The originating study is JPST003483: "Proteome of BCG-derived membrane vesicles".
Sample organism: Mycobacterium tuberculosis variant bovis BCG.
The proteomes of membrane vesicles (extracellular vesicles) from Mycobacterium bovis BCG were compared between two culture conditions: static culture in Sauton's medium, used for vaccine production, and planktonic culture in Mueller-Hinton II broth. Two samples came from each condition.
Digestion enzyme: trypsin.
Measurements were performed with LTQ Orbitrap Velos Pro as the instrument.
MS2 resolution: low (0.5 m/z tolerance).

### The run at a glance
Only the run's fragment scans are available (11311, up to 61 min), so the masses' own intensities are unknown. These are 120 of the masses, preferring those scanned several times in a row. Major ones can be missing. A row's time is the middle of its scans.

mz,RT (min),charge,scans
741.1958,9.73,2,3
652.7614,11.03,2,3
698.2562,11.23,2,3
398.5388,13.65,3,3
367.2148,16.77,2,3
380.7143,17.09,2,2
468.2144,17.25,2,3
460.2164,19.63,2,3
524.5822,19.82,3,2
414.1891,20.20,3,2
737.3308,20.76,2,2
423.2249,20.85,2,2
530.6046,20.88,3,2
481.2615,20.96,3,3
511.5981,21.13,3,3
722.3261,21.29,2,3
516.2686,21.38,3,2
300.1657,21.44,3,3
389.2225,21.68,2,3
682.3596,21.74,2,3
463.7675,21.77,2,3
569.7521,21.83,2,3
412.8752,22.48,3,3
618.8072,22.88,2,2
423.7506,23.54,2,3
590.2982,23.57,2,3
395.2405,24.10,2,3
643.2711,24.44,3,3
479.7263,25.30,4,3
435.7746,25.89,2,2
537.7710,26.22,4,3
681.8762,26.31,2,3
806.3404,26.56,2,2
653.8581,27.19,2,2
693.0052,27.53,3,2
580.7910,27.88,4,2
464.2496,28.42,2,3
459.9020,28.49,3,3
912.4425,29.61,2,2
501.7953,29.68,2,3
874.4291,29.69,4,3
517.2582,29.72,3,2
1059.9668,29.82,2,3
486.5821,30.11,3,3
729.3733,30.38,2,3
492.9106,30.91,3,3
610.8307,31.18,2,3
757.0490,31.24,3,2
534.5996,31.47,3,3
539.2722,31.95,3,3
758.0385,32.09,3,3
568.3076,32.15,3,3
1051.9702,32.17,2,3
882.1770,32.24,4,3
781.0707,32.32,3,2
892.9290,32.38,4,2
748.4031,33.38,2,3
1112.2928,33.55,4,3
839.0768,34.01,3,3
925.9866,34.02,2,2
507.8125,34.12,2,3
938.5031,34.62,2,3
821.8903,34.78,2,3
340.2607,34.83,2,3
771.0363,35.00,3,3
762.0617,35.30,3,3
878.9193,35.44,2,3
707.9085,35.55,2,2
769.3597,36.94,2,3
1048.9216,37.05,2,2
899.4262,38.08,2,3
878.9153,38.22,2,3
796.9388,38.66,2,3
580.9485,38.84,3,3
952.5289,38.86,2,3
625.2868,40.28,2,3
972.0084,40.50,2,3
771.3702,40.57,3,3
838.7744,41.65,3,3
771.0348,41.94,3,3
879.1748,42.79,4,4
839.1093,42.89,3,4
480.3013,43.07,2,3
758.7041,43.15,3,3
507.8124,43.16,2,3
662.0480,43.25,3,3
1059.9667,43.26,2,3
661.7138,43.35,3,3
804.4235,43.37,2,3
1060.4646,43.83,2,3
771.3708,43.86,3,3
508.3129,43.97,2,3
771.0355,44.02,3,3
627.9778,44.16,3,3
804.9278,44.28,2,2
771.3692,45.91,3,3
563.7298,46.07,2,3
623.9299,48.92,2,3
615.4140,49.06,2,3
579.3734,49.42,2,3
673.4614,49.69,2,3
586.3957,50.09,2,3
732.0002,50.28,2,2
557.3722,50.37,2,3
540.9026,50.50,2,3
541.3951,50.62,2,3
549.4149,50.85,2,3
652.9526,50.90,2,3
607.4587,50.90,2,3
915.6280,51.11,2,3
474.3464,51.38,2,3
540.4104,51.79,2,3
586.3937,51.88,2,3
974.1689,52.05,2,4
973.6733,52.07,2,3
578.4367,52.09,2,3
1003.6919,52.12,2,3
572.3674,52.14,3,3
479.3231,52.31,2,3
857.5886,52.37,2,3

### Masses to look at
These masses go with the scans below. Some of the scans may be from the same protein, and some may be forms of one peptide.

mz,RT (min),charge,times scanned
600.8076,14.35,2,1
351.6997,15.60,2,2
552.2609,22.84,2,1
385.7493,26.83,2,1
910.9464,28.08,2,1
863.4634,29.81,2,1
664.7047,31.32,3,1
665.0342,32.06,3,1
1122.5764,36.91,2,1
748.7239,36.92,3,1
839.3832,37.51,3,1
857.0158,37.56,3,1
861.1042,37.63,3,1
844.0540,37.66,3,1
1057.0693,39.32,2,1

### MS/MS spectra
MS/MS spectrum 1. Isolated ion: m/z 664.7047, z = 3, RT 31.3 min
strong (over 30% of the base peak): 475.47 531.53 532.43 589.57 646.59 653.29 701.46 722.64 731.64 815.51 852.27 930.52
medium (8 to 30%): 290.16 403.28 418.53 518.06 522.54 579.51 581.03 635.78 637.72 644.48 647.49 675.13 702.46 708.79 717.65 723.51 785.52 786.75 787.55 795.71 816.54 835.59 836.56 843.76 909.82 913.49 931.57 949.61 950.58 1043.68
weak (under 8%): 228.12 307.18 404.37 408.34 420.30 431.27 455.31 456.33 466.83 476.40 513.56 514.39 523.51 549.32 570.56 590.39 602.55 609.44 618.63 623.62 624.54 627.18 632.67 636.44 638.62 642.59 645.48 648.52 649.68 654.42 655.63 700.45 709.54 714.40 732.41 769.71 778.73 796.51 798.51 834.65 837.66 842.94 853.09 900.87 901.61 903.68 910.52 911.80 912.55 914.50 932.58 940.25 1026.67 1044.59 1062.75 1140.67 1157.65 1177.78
Putative IDs:
1. LGGARPAVLNLDNGIQIDR (prob. 99%)
Peak assignments: 290.16 (y2) | 403.28 (y3) | 404.37 (y3 13C) | 418.53 (b9++) | 455.31 (b5) | 475.47 (b10++) | 522.54 (y9++) | 531.53 (y4) | 532.43 (y4 13C) | 579.51 (y10++) | 589.57 (b12++) | 635.78 (y11++) | 644.48 (y5) | 645.48 (y5 13C) | 646.59 (b13++) | 675.13 (b14++) | 701.46 (y6) | 702.46 (y6 13C) | 722.64 (b8 or b15-H2O++) | 731.64 (b15++) | 795.71 (b16++) | 798.51 (y7-NH3) | 815.51 (y7) | 816.54 (y7 13C) | 835.59 (b9) | 836.56 (b9 13C) | 852.27 (b17++) | 909.82 (b18++) | 912.55 (y8-H2O) | 913.49 (y8-NH3) | 914.50 (y8-NH3 13C) | 930.52 (y8) | 931.57 (y8 13C) | 940.25 (y18++) | 949.61 (b10) | 950.58 (b10 13C) | 1043.68 (y9) | 1044.59 (y9 13C) | 1062.75 (b11) | 1157.65 (y10) | 1177.78 (b12)

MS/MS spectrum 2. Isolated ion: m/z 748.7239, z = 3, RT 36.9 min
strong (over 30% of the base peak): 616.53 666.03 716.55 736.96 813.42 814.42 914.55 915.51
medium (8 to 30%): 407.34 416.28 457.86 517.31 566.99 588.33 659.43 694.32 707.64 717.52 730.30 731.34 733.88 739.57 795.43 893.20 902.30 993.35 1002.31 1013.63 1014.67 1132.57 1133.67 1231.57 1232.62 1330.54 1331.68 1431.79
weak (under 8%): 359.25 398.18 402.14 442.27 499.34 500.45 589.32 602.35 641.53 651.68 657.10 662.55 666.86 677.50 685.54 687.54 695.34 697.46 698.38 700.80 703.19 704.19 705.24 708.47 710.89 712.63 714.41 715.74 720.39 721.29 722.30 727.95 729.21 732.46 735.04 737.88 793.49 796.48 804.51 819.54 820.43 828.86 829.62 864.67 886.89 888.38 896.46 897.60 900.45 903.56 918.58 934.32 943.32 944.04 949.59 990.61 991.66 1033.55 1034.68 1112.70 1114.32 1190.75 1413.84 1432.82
Putative IDs:
1. IQSIFDDVDVVVTPGAATGPSR (prob. 99%)
Peak assignments: 359.25 (y3) | 407.34 (y9++) | 416.28 (y4) | 442.27 (b4) | 457.86 (y10++) | 499.34 (y5-H2O) | 517.31 (y5) | 566.99 (b10++) | 588.33 (y6) | 616.53 (b11++) | 659.43 (y7) | 666.03 (b12++) | 698.38 (y8-H2O) | 707.64 (b13-H2O++) | 716.55 (b13++ or y8) | 793.49 (b15++) | 795.43 (y9-H2O) | 813.42 (y9) | 814.42 (y9 13C) | 893.20 (y18-H2O++) | 896.46 (y10-H2O) | 900.45 (b8-H2O) | 902.30 (y18++) | 914.55 (y10) | 915.51 (y10 13C) | 918.58 (b8) | 1002.31 (y20++) | 1013.63 (y11) | 1014.67 (y11 13C) | 1033.55 (b9) | 1034.68 (b9 13C) | 1112.70 (y12) | 1132.57 (b10) | 1133.67 (b10 13C) | 1231.57 (b11) | 1232.62 (b11 13C) | 1431.79 (b13) | 1432.82 (b13 13C)

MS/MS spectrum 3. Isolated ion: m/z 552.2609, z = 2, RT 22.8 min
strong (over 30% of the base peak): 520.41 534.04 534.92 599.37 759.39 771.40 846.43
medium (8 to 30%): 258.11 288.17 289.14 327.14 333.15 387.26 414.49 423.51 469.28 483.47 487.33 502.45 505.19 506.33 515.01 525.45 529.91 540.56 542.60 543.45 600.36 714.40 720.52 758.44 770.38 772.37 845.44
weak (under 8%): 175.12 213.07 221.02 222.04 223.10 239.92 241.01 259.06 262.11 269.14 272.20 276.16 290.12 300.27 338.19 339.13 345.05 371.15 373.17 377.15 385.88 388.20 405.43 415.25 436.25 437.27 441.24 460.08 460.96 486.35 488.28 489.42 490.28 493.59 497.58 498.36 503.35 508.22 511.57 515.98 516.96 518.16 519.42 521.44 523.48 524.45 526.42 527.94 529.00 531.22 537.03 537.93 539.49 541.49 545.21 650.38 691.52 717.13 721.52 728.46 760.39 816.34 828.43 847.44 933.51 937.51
Putative IDs: unknown

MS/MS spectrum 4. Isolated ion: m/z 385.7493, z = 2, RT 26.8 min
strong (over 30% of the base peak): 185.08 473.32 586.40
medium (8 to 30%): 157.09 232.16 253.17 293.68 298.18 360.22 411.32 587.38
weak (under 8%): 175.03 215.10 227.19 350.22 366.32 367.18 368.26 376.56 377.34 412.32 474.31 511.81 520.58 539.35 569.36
Putative IDs:
1. ALLLQGR (prob. 99%)
Peak assignments: 157.09 (y1-H2O or a2) | 185.08 (b2) | 232.16 (y2) | 293.68 (y5++) | 298.18 (b3) | 350.22 (y6++) | 360.22 (y3) | 411.32 (b4) | 412.32 (b4 13C) | 473.32 (y4) | 474.31 (y4 13C) | 539.35 (b5) | 586.40 (y5) | 587.38 (y5 13C)

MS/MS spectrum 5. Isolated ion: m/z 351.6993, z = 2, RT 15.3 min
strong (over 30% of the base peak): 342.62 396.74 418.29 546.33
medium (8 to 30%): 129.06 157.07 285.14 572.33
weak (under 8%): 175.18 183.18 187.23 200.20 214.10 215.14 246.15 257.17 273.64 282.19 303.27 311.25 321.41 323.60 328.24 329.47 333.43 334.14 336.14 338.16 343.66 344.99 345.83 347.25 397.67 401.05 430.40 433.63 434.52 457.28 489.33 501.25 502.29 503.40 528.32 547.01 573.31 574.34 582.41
Putative IDs:
1. GVGAATAR (prob. 99%)
Peak assignments: 129.06 (a2) | 157.07 (b2) | 175.18 (y1) | 214.10 (b3) | 246.15 (y2) | 257.17 (a4) | 273.64 (y6++) | 285.14 (b4) | 328.24 (a5) | 342.62 (prec-H2O++) | 347.25 (y3) | 418.29 (y4) | 457.28 (b6) | 489.33 (y5) | 546.33 (y6)

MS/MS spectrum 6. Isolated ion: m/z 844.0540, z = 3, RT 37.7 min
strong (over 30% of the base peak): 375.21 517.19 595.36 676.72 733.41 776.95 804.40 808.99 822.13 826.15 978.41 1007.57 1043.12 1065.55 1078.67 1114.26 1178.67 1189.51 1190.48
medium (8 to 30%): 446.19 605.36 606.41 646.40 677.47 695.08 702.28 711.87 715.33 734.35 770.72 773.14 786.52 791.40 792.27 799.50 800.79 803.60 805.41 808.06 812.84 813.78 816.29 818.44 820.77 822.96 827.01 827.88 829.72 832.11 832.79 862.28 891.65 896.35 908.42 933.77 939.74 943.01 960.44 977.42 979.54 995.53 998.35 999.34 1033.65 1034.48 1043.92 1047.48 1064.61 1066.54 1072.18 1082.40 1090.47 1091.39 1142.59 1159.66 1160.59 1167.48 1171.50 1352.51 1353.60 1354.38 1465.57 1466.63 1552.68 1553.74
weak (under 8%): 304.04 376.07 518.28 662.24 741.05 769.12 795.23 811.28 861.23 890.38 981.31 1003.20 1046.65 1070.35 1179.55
Putative IDs:
1. SPDFSAADADIVYLSC[+71.0371]ASEAAAER (prob. 90%)
Peak assignments: 304.04 (y2) | 375.21 (y3) | 376.07 (y3 13C) | 446.19 (y4) | 517.19 (y5) | 518.28 (y5 13C) | 595.36 (b12++) | 605.36 (b6) | 606.41 (b6 13C) | 646.40 (y6) | 662.24 (y12-H2O++) | 676.72 (b13++) | 715.33 (y7-H2O) | 733.41 (y7 or b14++) | 776.95 (b15++) | 791.40 (b8) | 792.27 (b8 13C) | 804.40 (y8) | 805.41 (y8 13C) | 862.28 (b9) | 890.38 (b17-H2O++) | 943.01 (b18++) | 977.42 (b10) | 978.41 (y9) | 979.54 (y9 13C) | 1007.57 (b19++) | 1047.48 (y10-H2O) | 1065.55 (y10) | 1066.54 (y10 13C) | 1078.67 (b21++) | 1090.47 (b11) | 1091.39 (b11 13C) | 1114.26 (b22++) | 1160.59 (y11-H2O) | 1178.67 (y11 or b23++) | 1189.51 (b12) | 1190.48 (b12 13C) | 1352.51 (b13) | 1353.60 (b13 13C) | 1465.57 (b14) | 1466.63 (b14 13C) | 1552.68 (b15)

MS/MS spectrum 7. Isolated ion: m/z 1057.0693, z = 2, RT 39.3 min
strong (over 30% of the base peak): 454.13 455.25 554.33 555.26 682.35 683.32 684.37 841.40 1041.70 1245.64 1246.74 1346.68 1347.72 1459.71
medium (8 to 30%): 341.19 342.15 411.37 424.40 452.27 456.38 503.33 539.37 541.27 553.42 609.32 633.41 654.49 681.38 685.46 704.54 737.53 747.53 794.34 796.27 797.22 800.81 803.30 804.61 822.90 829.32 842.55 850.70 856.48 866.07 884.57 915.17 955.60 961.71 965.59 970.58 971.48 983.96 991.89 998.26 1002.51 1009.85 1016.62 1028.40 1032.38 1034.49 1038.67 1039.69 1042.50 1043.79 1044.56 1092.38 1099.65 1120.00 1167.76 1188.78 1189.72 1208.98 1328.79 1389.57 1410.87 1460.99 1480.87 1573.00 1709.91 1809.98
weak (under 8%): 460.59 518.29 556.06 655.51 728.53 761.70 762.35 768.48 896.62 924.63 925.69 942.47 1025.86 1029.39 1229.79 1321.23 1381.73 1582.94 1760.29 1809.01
Putative IDs:
1. IAAVDALITGFAEHATQVGTK (prob. 99%)
Peak assignments: 452.27 (b5-H2O) | 541.27 (b6) | 633.41 (y6) | 654.49 (b7) | 655.51 (b7 13C) | 704.54 (y7) | 841.40 (y8) | 842.55 (y8 13C) | 925.69 (b10) | 970.58 (y9) | 971.48 (y9 13C) | 1041.70 (y10) | 1188.78 (y11) | 1245.64 (y12) | 1246.74 (y12 13C) | 1328.79 (y13-H2O) | 1346.68 (y13) | 1347.72 (y13 13C) | 1381.73 (a14) | 1459.71 (y14) | 1480.87 (b15) | 1573.00 (y15) | 1709.91 (b17) | 1809.01 (b18)

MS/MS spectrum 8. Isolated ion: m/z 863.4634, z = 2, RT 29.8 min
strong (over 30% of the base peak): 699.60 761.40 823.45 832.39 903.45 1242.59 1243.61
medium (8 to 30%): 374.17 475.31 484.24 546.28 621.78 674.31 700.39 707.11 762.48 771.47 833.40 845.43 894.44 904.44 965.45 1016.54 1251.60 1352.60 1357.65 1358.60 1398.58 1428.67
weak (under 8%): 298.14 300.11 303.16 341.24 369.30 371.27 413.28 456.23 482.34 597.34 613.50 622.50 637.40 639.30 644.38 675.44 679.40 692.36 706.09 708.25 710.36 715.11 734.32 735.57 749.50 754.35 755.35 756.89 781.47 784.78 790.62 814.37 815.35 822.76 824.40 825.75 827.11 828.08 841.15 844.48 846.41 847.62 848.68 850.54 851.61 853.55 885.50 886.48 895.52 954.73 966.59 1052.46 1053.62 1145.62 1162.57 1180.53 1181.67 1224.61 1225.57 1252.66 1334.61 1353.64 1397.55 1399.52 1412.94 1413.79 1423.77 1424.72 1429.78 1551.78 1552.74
Putative IDs:
1. ALLADPEIAASQATAQR (prob. 99%)
Peak assignments: 298.14 (b3) | 303.16 (y2) | 341.24 (a4) | 369.30 (b4) | 374.17 (y3) | 456.23 (a5) | 475.31 (y4) | 484.24 (b5) | 546.28 (y5) | 621.78 (y12++) | 674.31 (y6) | 675.44 (y6 13C) | 692.36 (b7-H2O) | 710.36 (b7) | 761.40 (y7) | 762.48 (y7 13C) | 771.47 (y15++) | 814.37 (y8-H2O) | 823.45 (b8) | 824.40 (b8 13C) | 832.39 (y8) | 833.40 (y8 13C) | 885.50 (y9-H2O) | 894.44 (b9) | 895.52 (b9 13C) | 903.45 (y9) | 904.44 (y9 13C) | 965.45 (b10) | 966.59 (b10 13C) | 1016.54 (y10) | 1052.46 (b11) | 1053.62 (b11 13C) | 1145.62 (y11) | 1162.57 (b12-H2O) | 1180.53 (b12) | 1181.67 (b12 13C) | 1224.61 (y12-H2O) | 1242.59 (y12) | 1243.61 (y12 13C) | 1251.60 (b13) | 1252.66 (b13 13C) | 1334.61 (b14-H2O) | 1352.60 (b14) | 1353.64 (b14 13C) | 1357.65 (y13) | 1358.60 (y13 13C) | 1423.77 (b15) | 1424.72 (b15 13C) | 1428.67 (y14) | 1429.78 (y14 13C) | 1551.78 (b16) | 1552.74 (b16 13C)

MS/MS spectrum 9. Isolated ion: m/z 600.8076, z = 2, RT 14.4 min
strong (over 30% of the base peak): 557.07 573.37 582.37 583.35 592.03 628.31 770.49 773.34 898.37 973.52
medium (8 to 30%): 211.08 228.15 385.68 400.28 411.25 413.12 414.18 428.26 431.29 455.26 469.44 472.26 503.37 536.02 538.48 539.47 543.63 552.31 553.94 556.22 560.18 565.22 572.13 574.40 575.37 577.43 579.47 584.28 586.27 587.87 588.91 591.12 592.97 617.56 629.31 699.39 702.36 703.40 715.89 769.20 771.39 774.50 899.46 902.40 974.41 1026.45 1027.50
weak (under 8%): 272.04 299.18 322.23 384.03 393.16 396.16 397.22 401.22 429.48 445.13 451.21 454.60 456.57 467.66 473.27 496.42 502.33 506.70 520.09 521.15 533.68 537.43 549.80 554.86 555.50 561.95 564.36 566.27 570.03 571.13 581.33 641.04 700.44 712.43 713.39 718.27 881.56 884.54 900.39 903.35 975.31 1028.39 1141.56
Putative IDs:
1. ARAEAEAAQQR (prob. 99%)
Peak assignments: 211.08 (b2-NH3) | 228.15 (b2) | 299.18 (b3) | 400.28 (a4) | 411.25 (b4-NH3) | 428.26 (b4) | 431.29 (y3) | 502.33 (y4) | 573.37 (y5) | 574.40 (y5 13C) | 592.03 (prec-H2O++) | 628.31 (b6) | 629.31 (b6 13C) | 699.39 (b7) | 700.44 (b7 13C) | 702.36 (y6) | 770.49 (b8) | 771.39 (b8 13C) | 773.34 (y7) | 774.50 (y7 13C) | 881.56 (b9-NH3) | 884.54 (y8-H2O) | 898.37 (b9) | 899.46 (b9 13C) | 902.40 (y8) | 903.35 (y8 13C) | 973.52 (y9) | 974.41 (y9 13C) | 1026.45 (b10) | 1027.50 (b10 13C)

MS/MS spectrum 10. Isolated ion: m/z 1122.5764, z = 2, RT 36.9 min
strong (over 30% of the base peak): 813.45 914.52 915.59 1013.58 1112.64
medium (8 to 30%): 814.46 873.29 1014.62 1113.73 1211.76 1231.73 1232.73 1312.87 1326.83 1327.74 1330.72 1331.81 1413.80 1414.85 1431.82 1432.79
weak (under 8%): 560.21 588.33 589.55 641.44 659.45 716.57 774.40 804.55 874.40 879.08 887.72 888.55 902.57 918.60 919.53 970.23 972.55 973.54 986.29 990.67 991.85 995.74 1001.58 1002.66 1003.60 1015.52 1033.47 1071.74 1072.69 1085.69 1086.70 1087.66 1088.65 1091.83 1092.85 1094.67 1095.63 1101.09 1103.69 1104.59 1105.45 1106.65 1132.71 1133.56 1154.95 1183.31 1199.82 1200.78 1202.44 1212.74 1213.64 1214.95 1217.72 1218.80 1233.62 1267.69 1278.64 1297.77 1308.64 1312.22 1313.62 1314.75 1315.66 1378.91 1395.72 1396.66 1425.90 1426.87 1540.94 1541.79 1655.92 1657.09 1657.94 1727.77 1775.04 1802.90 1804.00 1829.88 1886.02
The same neutral mass as scan 2, in a different charge state and at about the same time. Shared peaks include that scan's b11, b13, y6, y7, y9, y10, y11 and y12.
Putative IDs:
1. IQSIFDDVDVVVTPGAATGPSR (prob. 99%)
Peak assignments: 588.33 (y6) | 641.44 (y7-H2O) | 659.45 (y7) | 813.45 (y9) | 814.46 (y9 13C) | 914.52 (y10) | 915.59 (y10 13C) | 918.60 (b8) | 1013.58 (y11) | 1014.62 (y11 13C) | 1033.47 (b9) | 1094.67 (y12-H2O) | 1104.59 (a10) | 1112.64 (y12) | 1132.71 (b10) | 1133.56 (b10 13C) | 1211.76 (y13) | 1212.74 (y13 13C) | 1213.64 (b11-H2O) | 1231.73 (b11) | 1232.73 (b11 13C) | 1308.64 (y14-H2O) | 1312.87 (b12-H2O) | 1326.83 (y14) | 1327.74 (y14 13C) | 1330.72 (b12) | 1331.81 (b12 13C) | 1413.80 (b13-H2O) | 1414.85 (b13-H2O 13C) | 1425.90 (y15) | 1426.87 (y15 13C) | 1431.82 (b13) | 1432.79 (b13 13C) | 1540.94 (y16) | 1541.79 (y16 13C) | 1655.92 (y17) | 1657.09 (y17 13C) | 1802.90 (y18) | 1804.00 (y18 13C) | 1886.02 (b19)

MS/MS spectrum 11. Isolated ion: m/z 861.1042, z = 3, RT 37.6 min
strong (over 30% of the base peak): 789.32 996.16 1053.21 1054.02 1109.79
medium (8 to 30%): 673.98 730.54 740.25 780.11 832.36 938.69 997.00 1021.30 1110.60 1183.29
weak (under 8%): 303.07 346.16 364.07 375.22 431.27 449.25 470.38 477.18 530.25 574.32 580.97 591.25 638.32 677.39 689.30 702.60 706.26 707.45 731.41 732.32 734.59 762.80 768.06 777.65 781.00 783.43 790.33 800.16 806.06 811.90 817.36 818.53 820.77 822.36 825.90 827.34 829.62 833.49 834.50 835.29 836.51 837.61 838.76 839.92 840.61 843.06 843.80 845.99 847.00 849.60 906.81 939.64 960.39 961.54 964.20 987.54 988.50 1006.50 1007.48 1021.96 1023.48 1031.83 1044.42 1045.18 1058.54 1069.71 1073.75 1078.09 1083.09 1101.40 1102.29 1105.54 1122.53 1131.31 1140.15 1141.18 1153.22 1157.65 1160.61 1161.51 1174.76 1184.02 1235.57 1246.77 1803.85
Putative IDs:
1. TDFLNDM[+15.9949]GLVIADSIKPFAVDQR (prob. 99%)
Peak assignments: 303.07 (y2) | 364.07 (b3) | 477.18 (b4) | 580.97 (y10++) | 591.25 (b5) | 673.98 (y12++) | 689.30 (b6-NH3) | 706.26 (b6) | 730.54 (y13++) | 740.25 (y20+++) | 780.11 (y14++) | 789.32 (y21+++) | 832.36 (y7) | 833.49 (y7 13C) | 836.51 (y15++) | 938.69 (y17++) | 960.39 (y8) | 961.54 (y8 13C) | 996.16 (y18++) | 1023.48 (b9) | 1053.21 (y19++) | 1105.54 (b10-NH3) | 1109.79 (y20++) | 1122.53 (b10) | 1140.15 (b21++) | 1183.29 (y21++)

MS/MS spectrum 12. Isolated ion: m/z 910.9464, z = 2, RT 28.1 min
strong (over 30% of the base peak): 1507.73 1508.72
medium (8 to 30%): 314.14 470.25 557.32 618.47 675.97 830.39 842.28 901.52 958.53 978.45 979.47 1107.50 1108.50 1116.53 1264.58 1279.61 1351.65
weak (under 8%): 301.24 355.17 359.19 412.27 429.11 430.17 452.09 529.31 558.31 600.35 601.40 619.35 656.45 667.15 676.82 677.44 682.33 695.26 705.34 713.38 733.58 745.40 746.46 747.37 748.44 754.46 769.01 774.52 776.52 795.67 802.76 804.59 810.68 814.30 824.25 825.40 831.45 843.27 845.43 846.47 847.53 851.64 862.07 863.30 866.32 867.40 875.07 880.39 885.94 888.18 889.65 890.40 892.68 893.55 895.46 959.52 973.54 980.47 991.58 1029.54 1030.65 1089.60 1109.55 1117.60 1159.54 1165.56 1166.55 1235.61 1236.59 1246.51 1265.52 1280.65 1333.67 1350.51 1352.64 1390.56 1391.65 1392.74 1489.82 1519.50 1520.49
Putative IDs:
1. LGEELYSAQC[+71.0371]VSRPPT (prob. 90%)
Peak assignments: 314.14 (y3) | 429.11 (b4) | 470.25 (y4) | 557.32 (y5) | 558.31 (y5 13C) | 656.45 (y6) | 677.44 (a6) | 705.34 (b6) | 830.39 (y7) | 831.45 (y7 13C) | 845.43 (b8-H2O) | 958.53 (y8) | 959.52 (y8 13C) | 991.58 (b9) | 1029.54 (y9) | 1030.65 (y9 13C) | 1116.53 (y10) | 1117.60 (y10 13C) | 1165.56 (b10) | 1166.55 (b10 13C) | 1264.58 (b11) | 1265.52 (b11 13C) | 1279.61 (y11) | 1280.65 (y11 13C) | 1333.67 (b12-H2O) | 1351.65 (b12) | 1352.64 (b12 13C) | 1392.74 (y12) | 1507.73 (b13) | 1508.72 (b13 13C)

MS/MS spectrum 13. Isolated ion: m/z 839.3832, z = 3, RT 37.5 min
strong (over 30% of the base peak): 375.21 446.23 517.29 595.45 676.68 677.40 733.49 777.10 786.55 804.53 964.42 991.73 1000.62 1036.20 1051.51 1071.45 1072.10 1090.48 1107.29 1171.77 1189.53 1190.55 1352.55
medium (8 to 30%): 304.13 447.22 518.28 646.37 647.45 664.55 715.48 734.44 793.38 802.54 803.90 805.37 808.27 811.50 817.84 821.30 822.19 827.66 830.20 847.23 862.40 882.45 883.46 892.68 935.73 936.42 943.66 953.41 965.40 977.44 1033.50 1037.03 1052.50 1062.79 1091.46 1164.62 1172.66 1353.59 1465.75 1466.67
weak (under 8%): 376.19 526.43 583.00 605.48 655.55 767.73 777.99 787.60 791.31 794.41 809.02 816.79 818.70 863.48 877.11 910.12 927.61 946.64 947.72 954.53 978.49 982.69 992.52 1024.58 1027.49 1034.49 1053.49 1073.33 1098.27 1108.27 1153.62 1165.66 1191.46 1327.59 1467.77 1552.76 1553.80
Compared with scan 6, this peptide measures about 14.01 Da lighter. The peaks in common include that scan's b15, b15++, y2, y3, y4, y5, y6 and y8. Shifted by that mass, divided by the ion's charge: scan 6's b19++ to 1000.62, b21++ to 1071.45, b22++ to 1107.29, y9 to 964.42, y10 to 1051.51.
Putative IDs:
1. SPDFSAADADIVYLSC[+57.0215]ASEAAAER (prob. 99%)
Peak assignments: 304.13 (y2) | 375.21 (y3) | 376.19 (y3 13C) | 446.23 (y4) | 517.29 (y5) | 518.28 (y5 13C) | 526.43 (y10++) | 583.00 (y11++) | 595.45 (b12++) | 646.37 (y6) | 647.45 (y6 13C) | 664.55 (y12++) | 676.68 (b13++) | 733.49 (b14++ or y7) | 777.10 (b15++) | 791.31 (b8) | 804.53 (y8) | 805.37 (y8 13C) | 862.40 (b9) | 892.68 (b17++) | 964.42 (y9) | 965.40 (y9 13C) | 977.44 (b10) | 978.49 (b10 13C) | 991.73 (y19++ or b19-H2O++) | 1000.62 (b19++) | 1033.50 (y10-H2O) | 1036.20 (b20++) | 1051.51 (y10) | 1052.50 (y10 13C) | 1071.45 (b21++) | 1090.48 (b11) | 1091.46 (b11 13C) | 1107.29 (b22++) | 1164.62 (y11) | 1165.66 (y11 13C) | 1171.77 (b23++) | 1189.53 (b12) | 1190.55 (b12 13C) | 1327.59 (y12) | 1352.55 (b13) | 1353.59 (b13 13C) | 1465.75 (b14) | 1466.67 (b14 13C) | 1552.76 (b15) | 1553.80 (b15 13C)

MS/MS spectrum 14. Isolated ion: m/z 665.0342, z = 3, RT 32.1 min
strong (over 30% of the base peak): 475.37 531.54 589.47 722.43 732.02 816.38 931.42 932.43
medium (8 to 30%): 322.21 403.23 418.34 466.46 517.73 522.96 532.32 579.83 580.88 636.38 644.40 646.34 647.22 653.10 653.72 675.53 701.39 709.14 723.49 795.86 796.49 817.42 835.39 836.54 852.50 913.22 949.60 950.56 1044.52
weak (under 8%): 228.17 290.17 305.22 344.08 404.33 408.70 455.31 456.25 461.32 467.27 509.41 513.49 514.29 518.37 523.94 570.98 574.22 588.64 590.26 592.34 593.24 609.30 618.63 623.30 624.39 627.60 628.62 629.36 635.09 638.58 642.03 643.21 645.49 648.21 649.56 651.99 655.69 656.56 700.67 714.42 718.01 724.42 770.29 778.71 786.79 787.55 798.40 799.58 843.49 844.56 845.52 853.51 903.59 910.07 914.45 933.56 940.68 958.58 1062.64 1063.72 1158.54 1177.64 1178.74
Against scan 1, this peptide measures about 0.99 Da heavier. Shared peaks include scan 1's b17++, b18++, y2, y3, y5, y6, y10++ and y18++.
Putative IDs:
1. LGGARPAVLNLDN[+0.9840]GIQIDR (prob. 98%)
Peak assignments: 228.17 (b3) | 290.17 (y2) | 403.23 (y3) | 404.33 (y3 13C) | 418.34 (b9++) | 455.31 (b5) | 466.46 (b10-H2O++ or y8++) | 475.37 (b10++) | 522.96 (y9++ or b11-H2O++) | 531.54 (b11++) | 579.83 (y10++) | 589.47 (b12++) | 623.30 (b7) | 636.38 (y11++) | 644.40 (y5) | 645.49 (y5 13C) | 647.22 (b13++) | 675.53 (b14++) | 701.39 (y6) | 722.43 (b8) | 732.02 (b15++) | 795.86 (b16++) | 798.40 (y7-H2O) | 799.58 (y7-H2O 13C) | 816.38 (y7) | 817.42 (y7 13C) | 835.39 (b9) | 836.54 (b9 13C) | 852.50 (b17++) | 910.07 (b18++) | 931.42 (y8) | 932.43 (y8 13C) | 940.68 (y18++) | 949.60 (b10) | 950.56 (b10 13C) | 1044.52 (y9) | 1062.64 (b11) | 1063.72 (b11 13C) | 1158.54 (y10) | 1177.64 (b12) | 1178.74 (b12 13C)

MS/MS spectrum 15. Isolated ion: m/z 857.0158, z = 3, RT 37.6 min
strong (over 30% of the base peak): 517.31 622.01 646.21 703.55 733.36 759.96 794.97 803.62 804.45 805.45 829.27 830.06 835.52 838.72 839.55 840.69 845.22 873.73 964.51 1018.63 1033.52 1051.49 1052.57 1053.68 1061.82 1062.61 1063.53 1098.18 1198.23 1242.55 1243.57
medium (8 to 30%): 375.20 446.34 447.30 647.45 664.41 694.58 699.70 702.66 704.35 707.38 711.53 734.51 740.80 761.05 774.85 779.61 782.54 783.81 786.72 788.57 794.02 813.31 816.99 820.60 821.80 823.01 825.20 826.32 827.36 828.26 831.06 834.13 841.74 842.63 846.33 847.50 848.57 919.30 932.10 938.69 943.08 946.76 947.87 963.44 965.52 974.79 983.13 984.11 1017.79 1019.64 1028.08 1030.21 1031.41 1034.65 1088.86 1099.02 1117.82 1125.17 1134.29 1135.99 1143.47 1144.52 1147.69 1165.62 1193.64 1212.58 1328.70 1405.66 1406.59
Compared with scan 13, the neutral mass is about 52.90 Da heavier. Recurring here: that scan's y3, y4, y5, y6, y8, y9, y10 and y12++. Moved by the same mass, divided by the ion's charge: that scan's b11 to 1143.47, b12 to 1242.55, b12++ to 622.01, b13++ to 703.55, b15++ to 803.62.
Putative IDs:
1. SPDFSAADADIVYLSC[+57.0215]ASEAAAER and an iron(III) ion in place of three protons (+52.911 Da), position not fixed by the fragments (prob. 90%)
Peak assignments: 375.20 (y3) | 446.34 (y4) | 517.31 (y5) | 622.01 (b12++) | 646.21 (y6) | 664.41 (y12++) | 703.55 (b13++) | 733.36 (y7) | 734.51 (y7 13C) | 759.96 (b14++) | 803.62 (b15++) | 804.45 (y8) | 805.45 (y8 13C) | 964.51 (y9) | 965.52 (y9 13C) | 983.13 (y18++) | 1018.63 (y19++) | 1051.49 (y10) | 1052.57 (y10 13C) | 1062.61 (b20++) | 1098.18 (b21++) | 1143.47 (b11) | 1198.23 (b23++) | 1242.55 (b12)

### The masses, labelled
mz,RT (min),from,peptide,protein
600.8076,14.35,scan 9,ARAEAEAAQQR,amiB2
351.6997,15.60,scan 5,GVGAATAR,Iron-siderophore ABC transporter substrate-binding protein (A0AB73YC50)
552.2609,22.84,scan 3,unknown,-
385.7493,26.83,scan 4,ALLLQGR,yhfQ
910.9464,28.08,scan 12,LGEELYSAQC[+71.0371]VSRPPT,bfr
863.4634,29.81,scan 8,ALLADPEIAASQATAQR,yhfQ
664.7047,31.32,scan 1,LGGARPAVLNLDNGIQIDR,yhfQ
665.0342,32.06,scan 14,LGGARPAVLNLDN[+0.9840]GIQIDR,yhfQ
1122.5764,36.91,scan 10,IQSIFDDVDVVVTPGAATGPSR,amiB2
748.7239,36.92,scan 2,IQSIFDDVDVVVTPGAATGPSR,amiB2
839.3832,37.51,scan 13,SPDFSAADADIVYLSC[+57.0215]ASEAAAER,Iron-siderophore ABC transporter substrate-binding protein (A0AB73YC50)
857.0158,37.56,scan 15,SPDFSAADADIVYLSC[+57.0215]ASEAAAER + an iron(III) ion in place of three protons (+52.911 Da) (site open),Iron-siderophore ABC transporter substrate-binding protein (A0AB73YC50)
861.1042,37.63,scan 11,TDFLNDM[+15.9949]GLVIADSIKPFAVDQR,yhfQ
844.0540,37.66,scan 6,SPDFSAADADIVYLSC[+71.0371]ASEAAAER,Iron-siderophore ABC transporter substrate-binding protein (A0AB73YC50)
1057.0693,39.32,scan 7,IAAVDALITGFAEHATQVGTK,Iron-siderophore ABC transporter substrate-binding protein (A0AB73YC50)

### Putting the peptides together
- Scans 1, 4, 8, 11 and 14: 4 peptides of ABC transporter substrate-binding lipoprotein YhfQ (yhfQ, A0A045JXF5). These scans cover residues 99-117, 203-209, 224-246 and 276-292 of its 330 residues.
- Scans 2, 9 and 10: 2 peptides of Putative amidase AmiB2 (amiB2, P9WQ97). These scans cover residues 54-64 and 359-380 of its 462 residues.
- Scans 5, 6, 7, 13 and 15: 3 peptides of Iron-siderophore ABC transporter substrate-binding protein (DSJ38_09950, A0AB73YC50). These scans cover residues 193-221 and 283-306 of its 359 residues.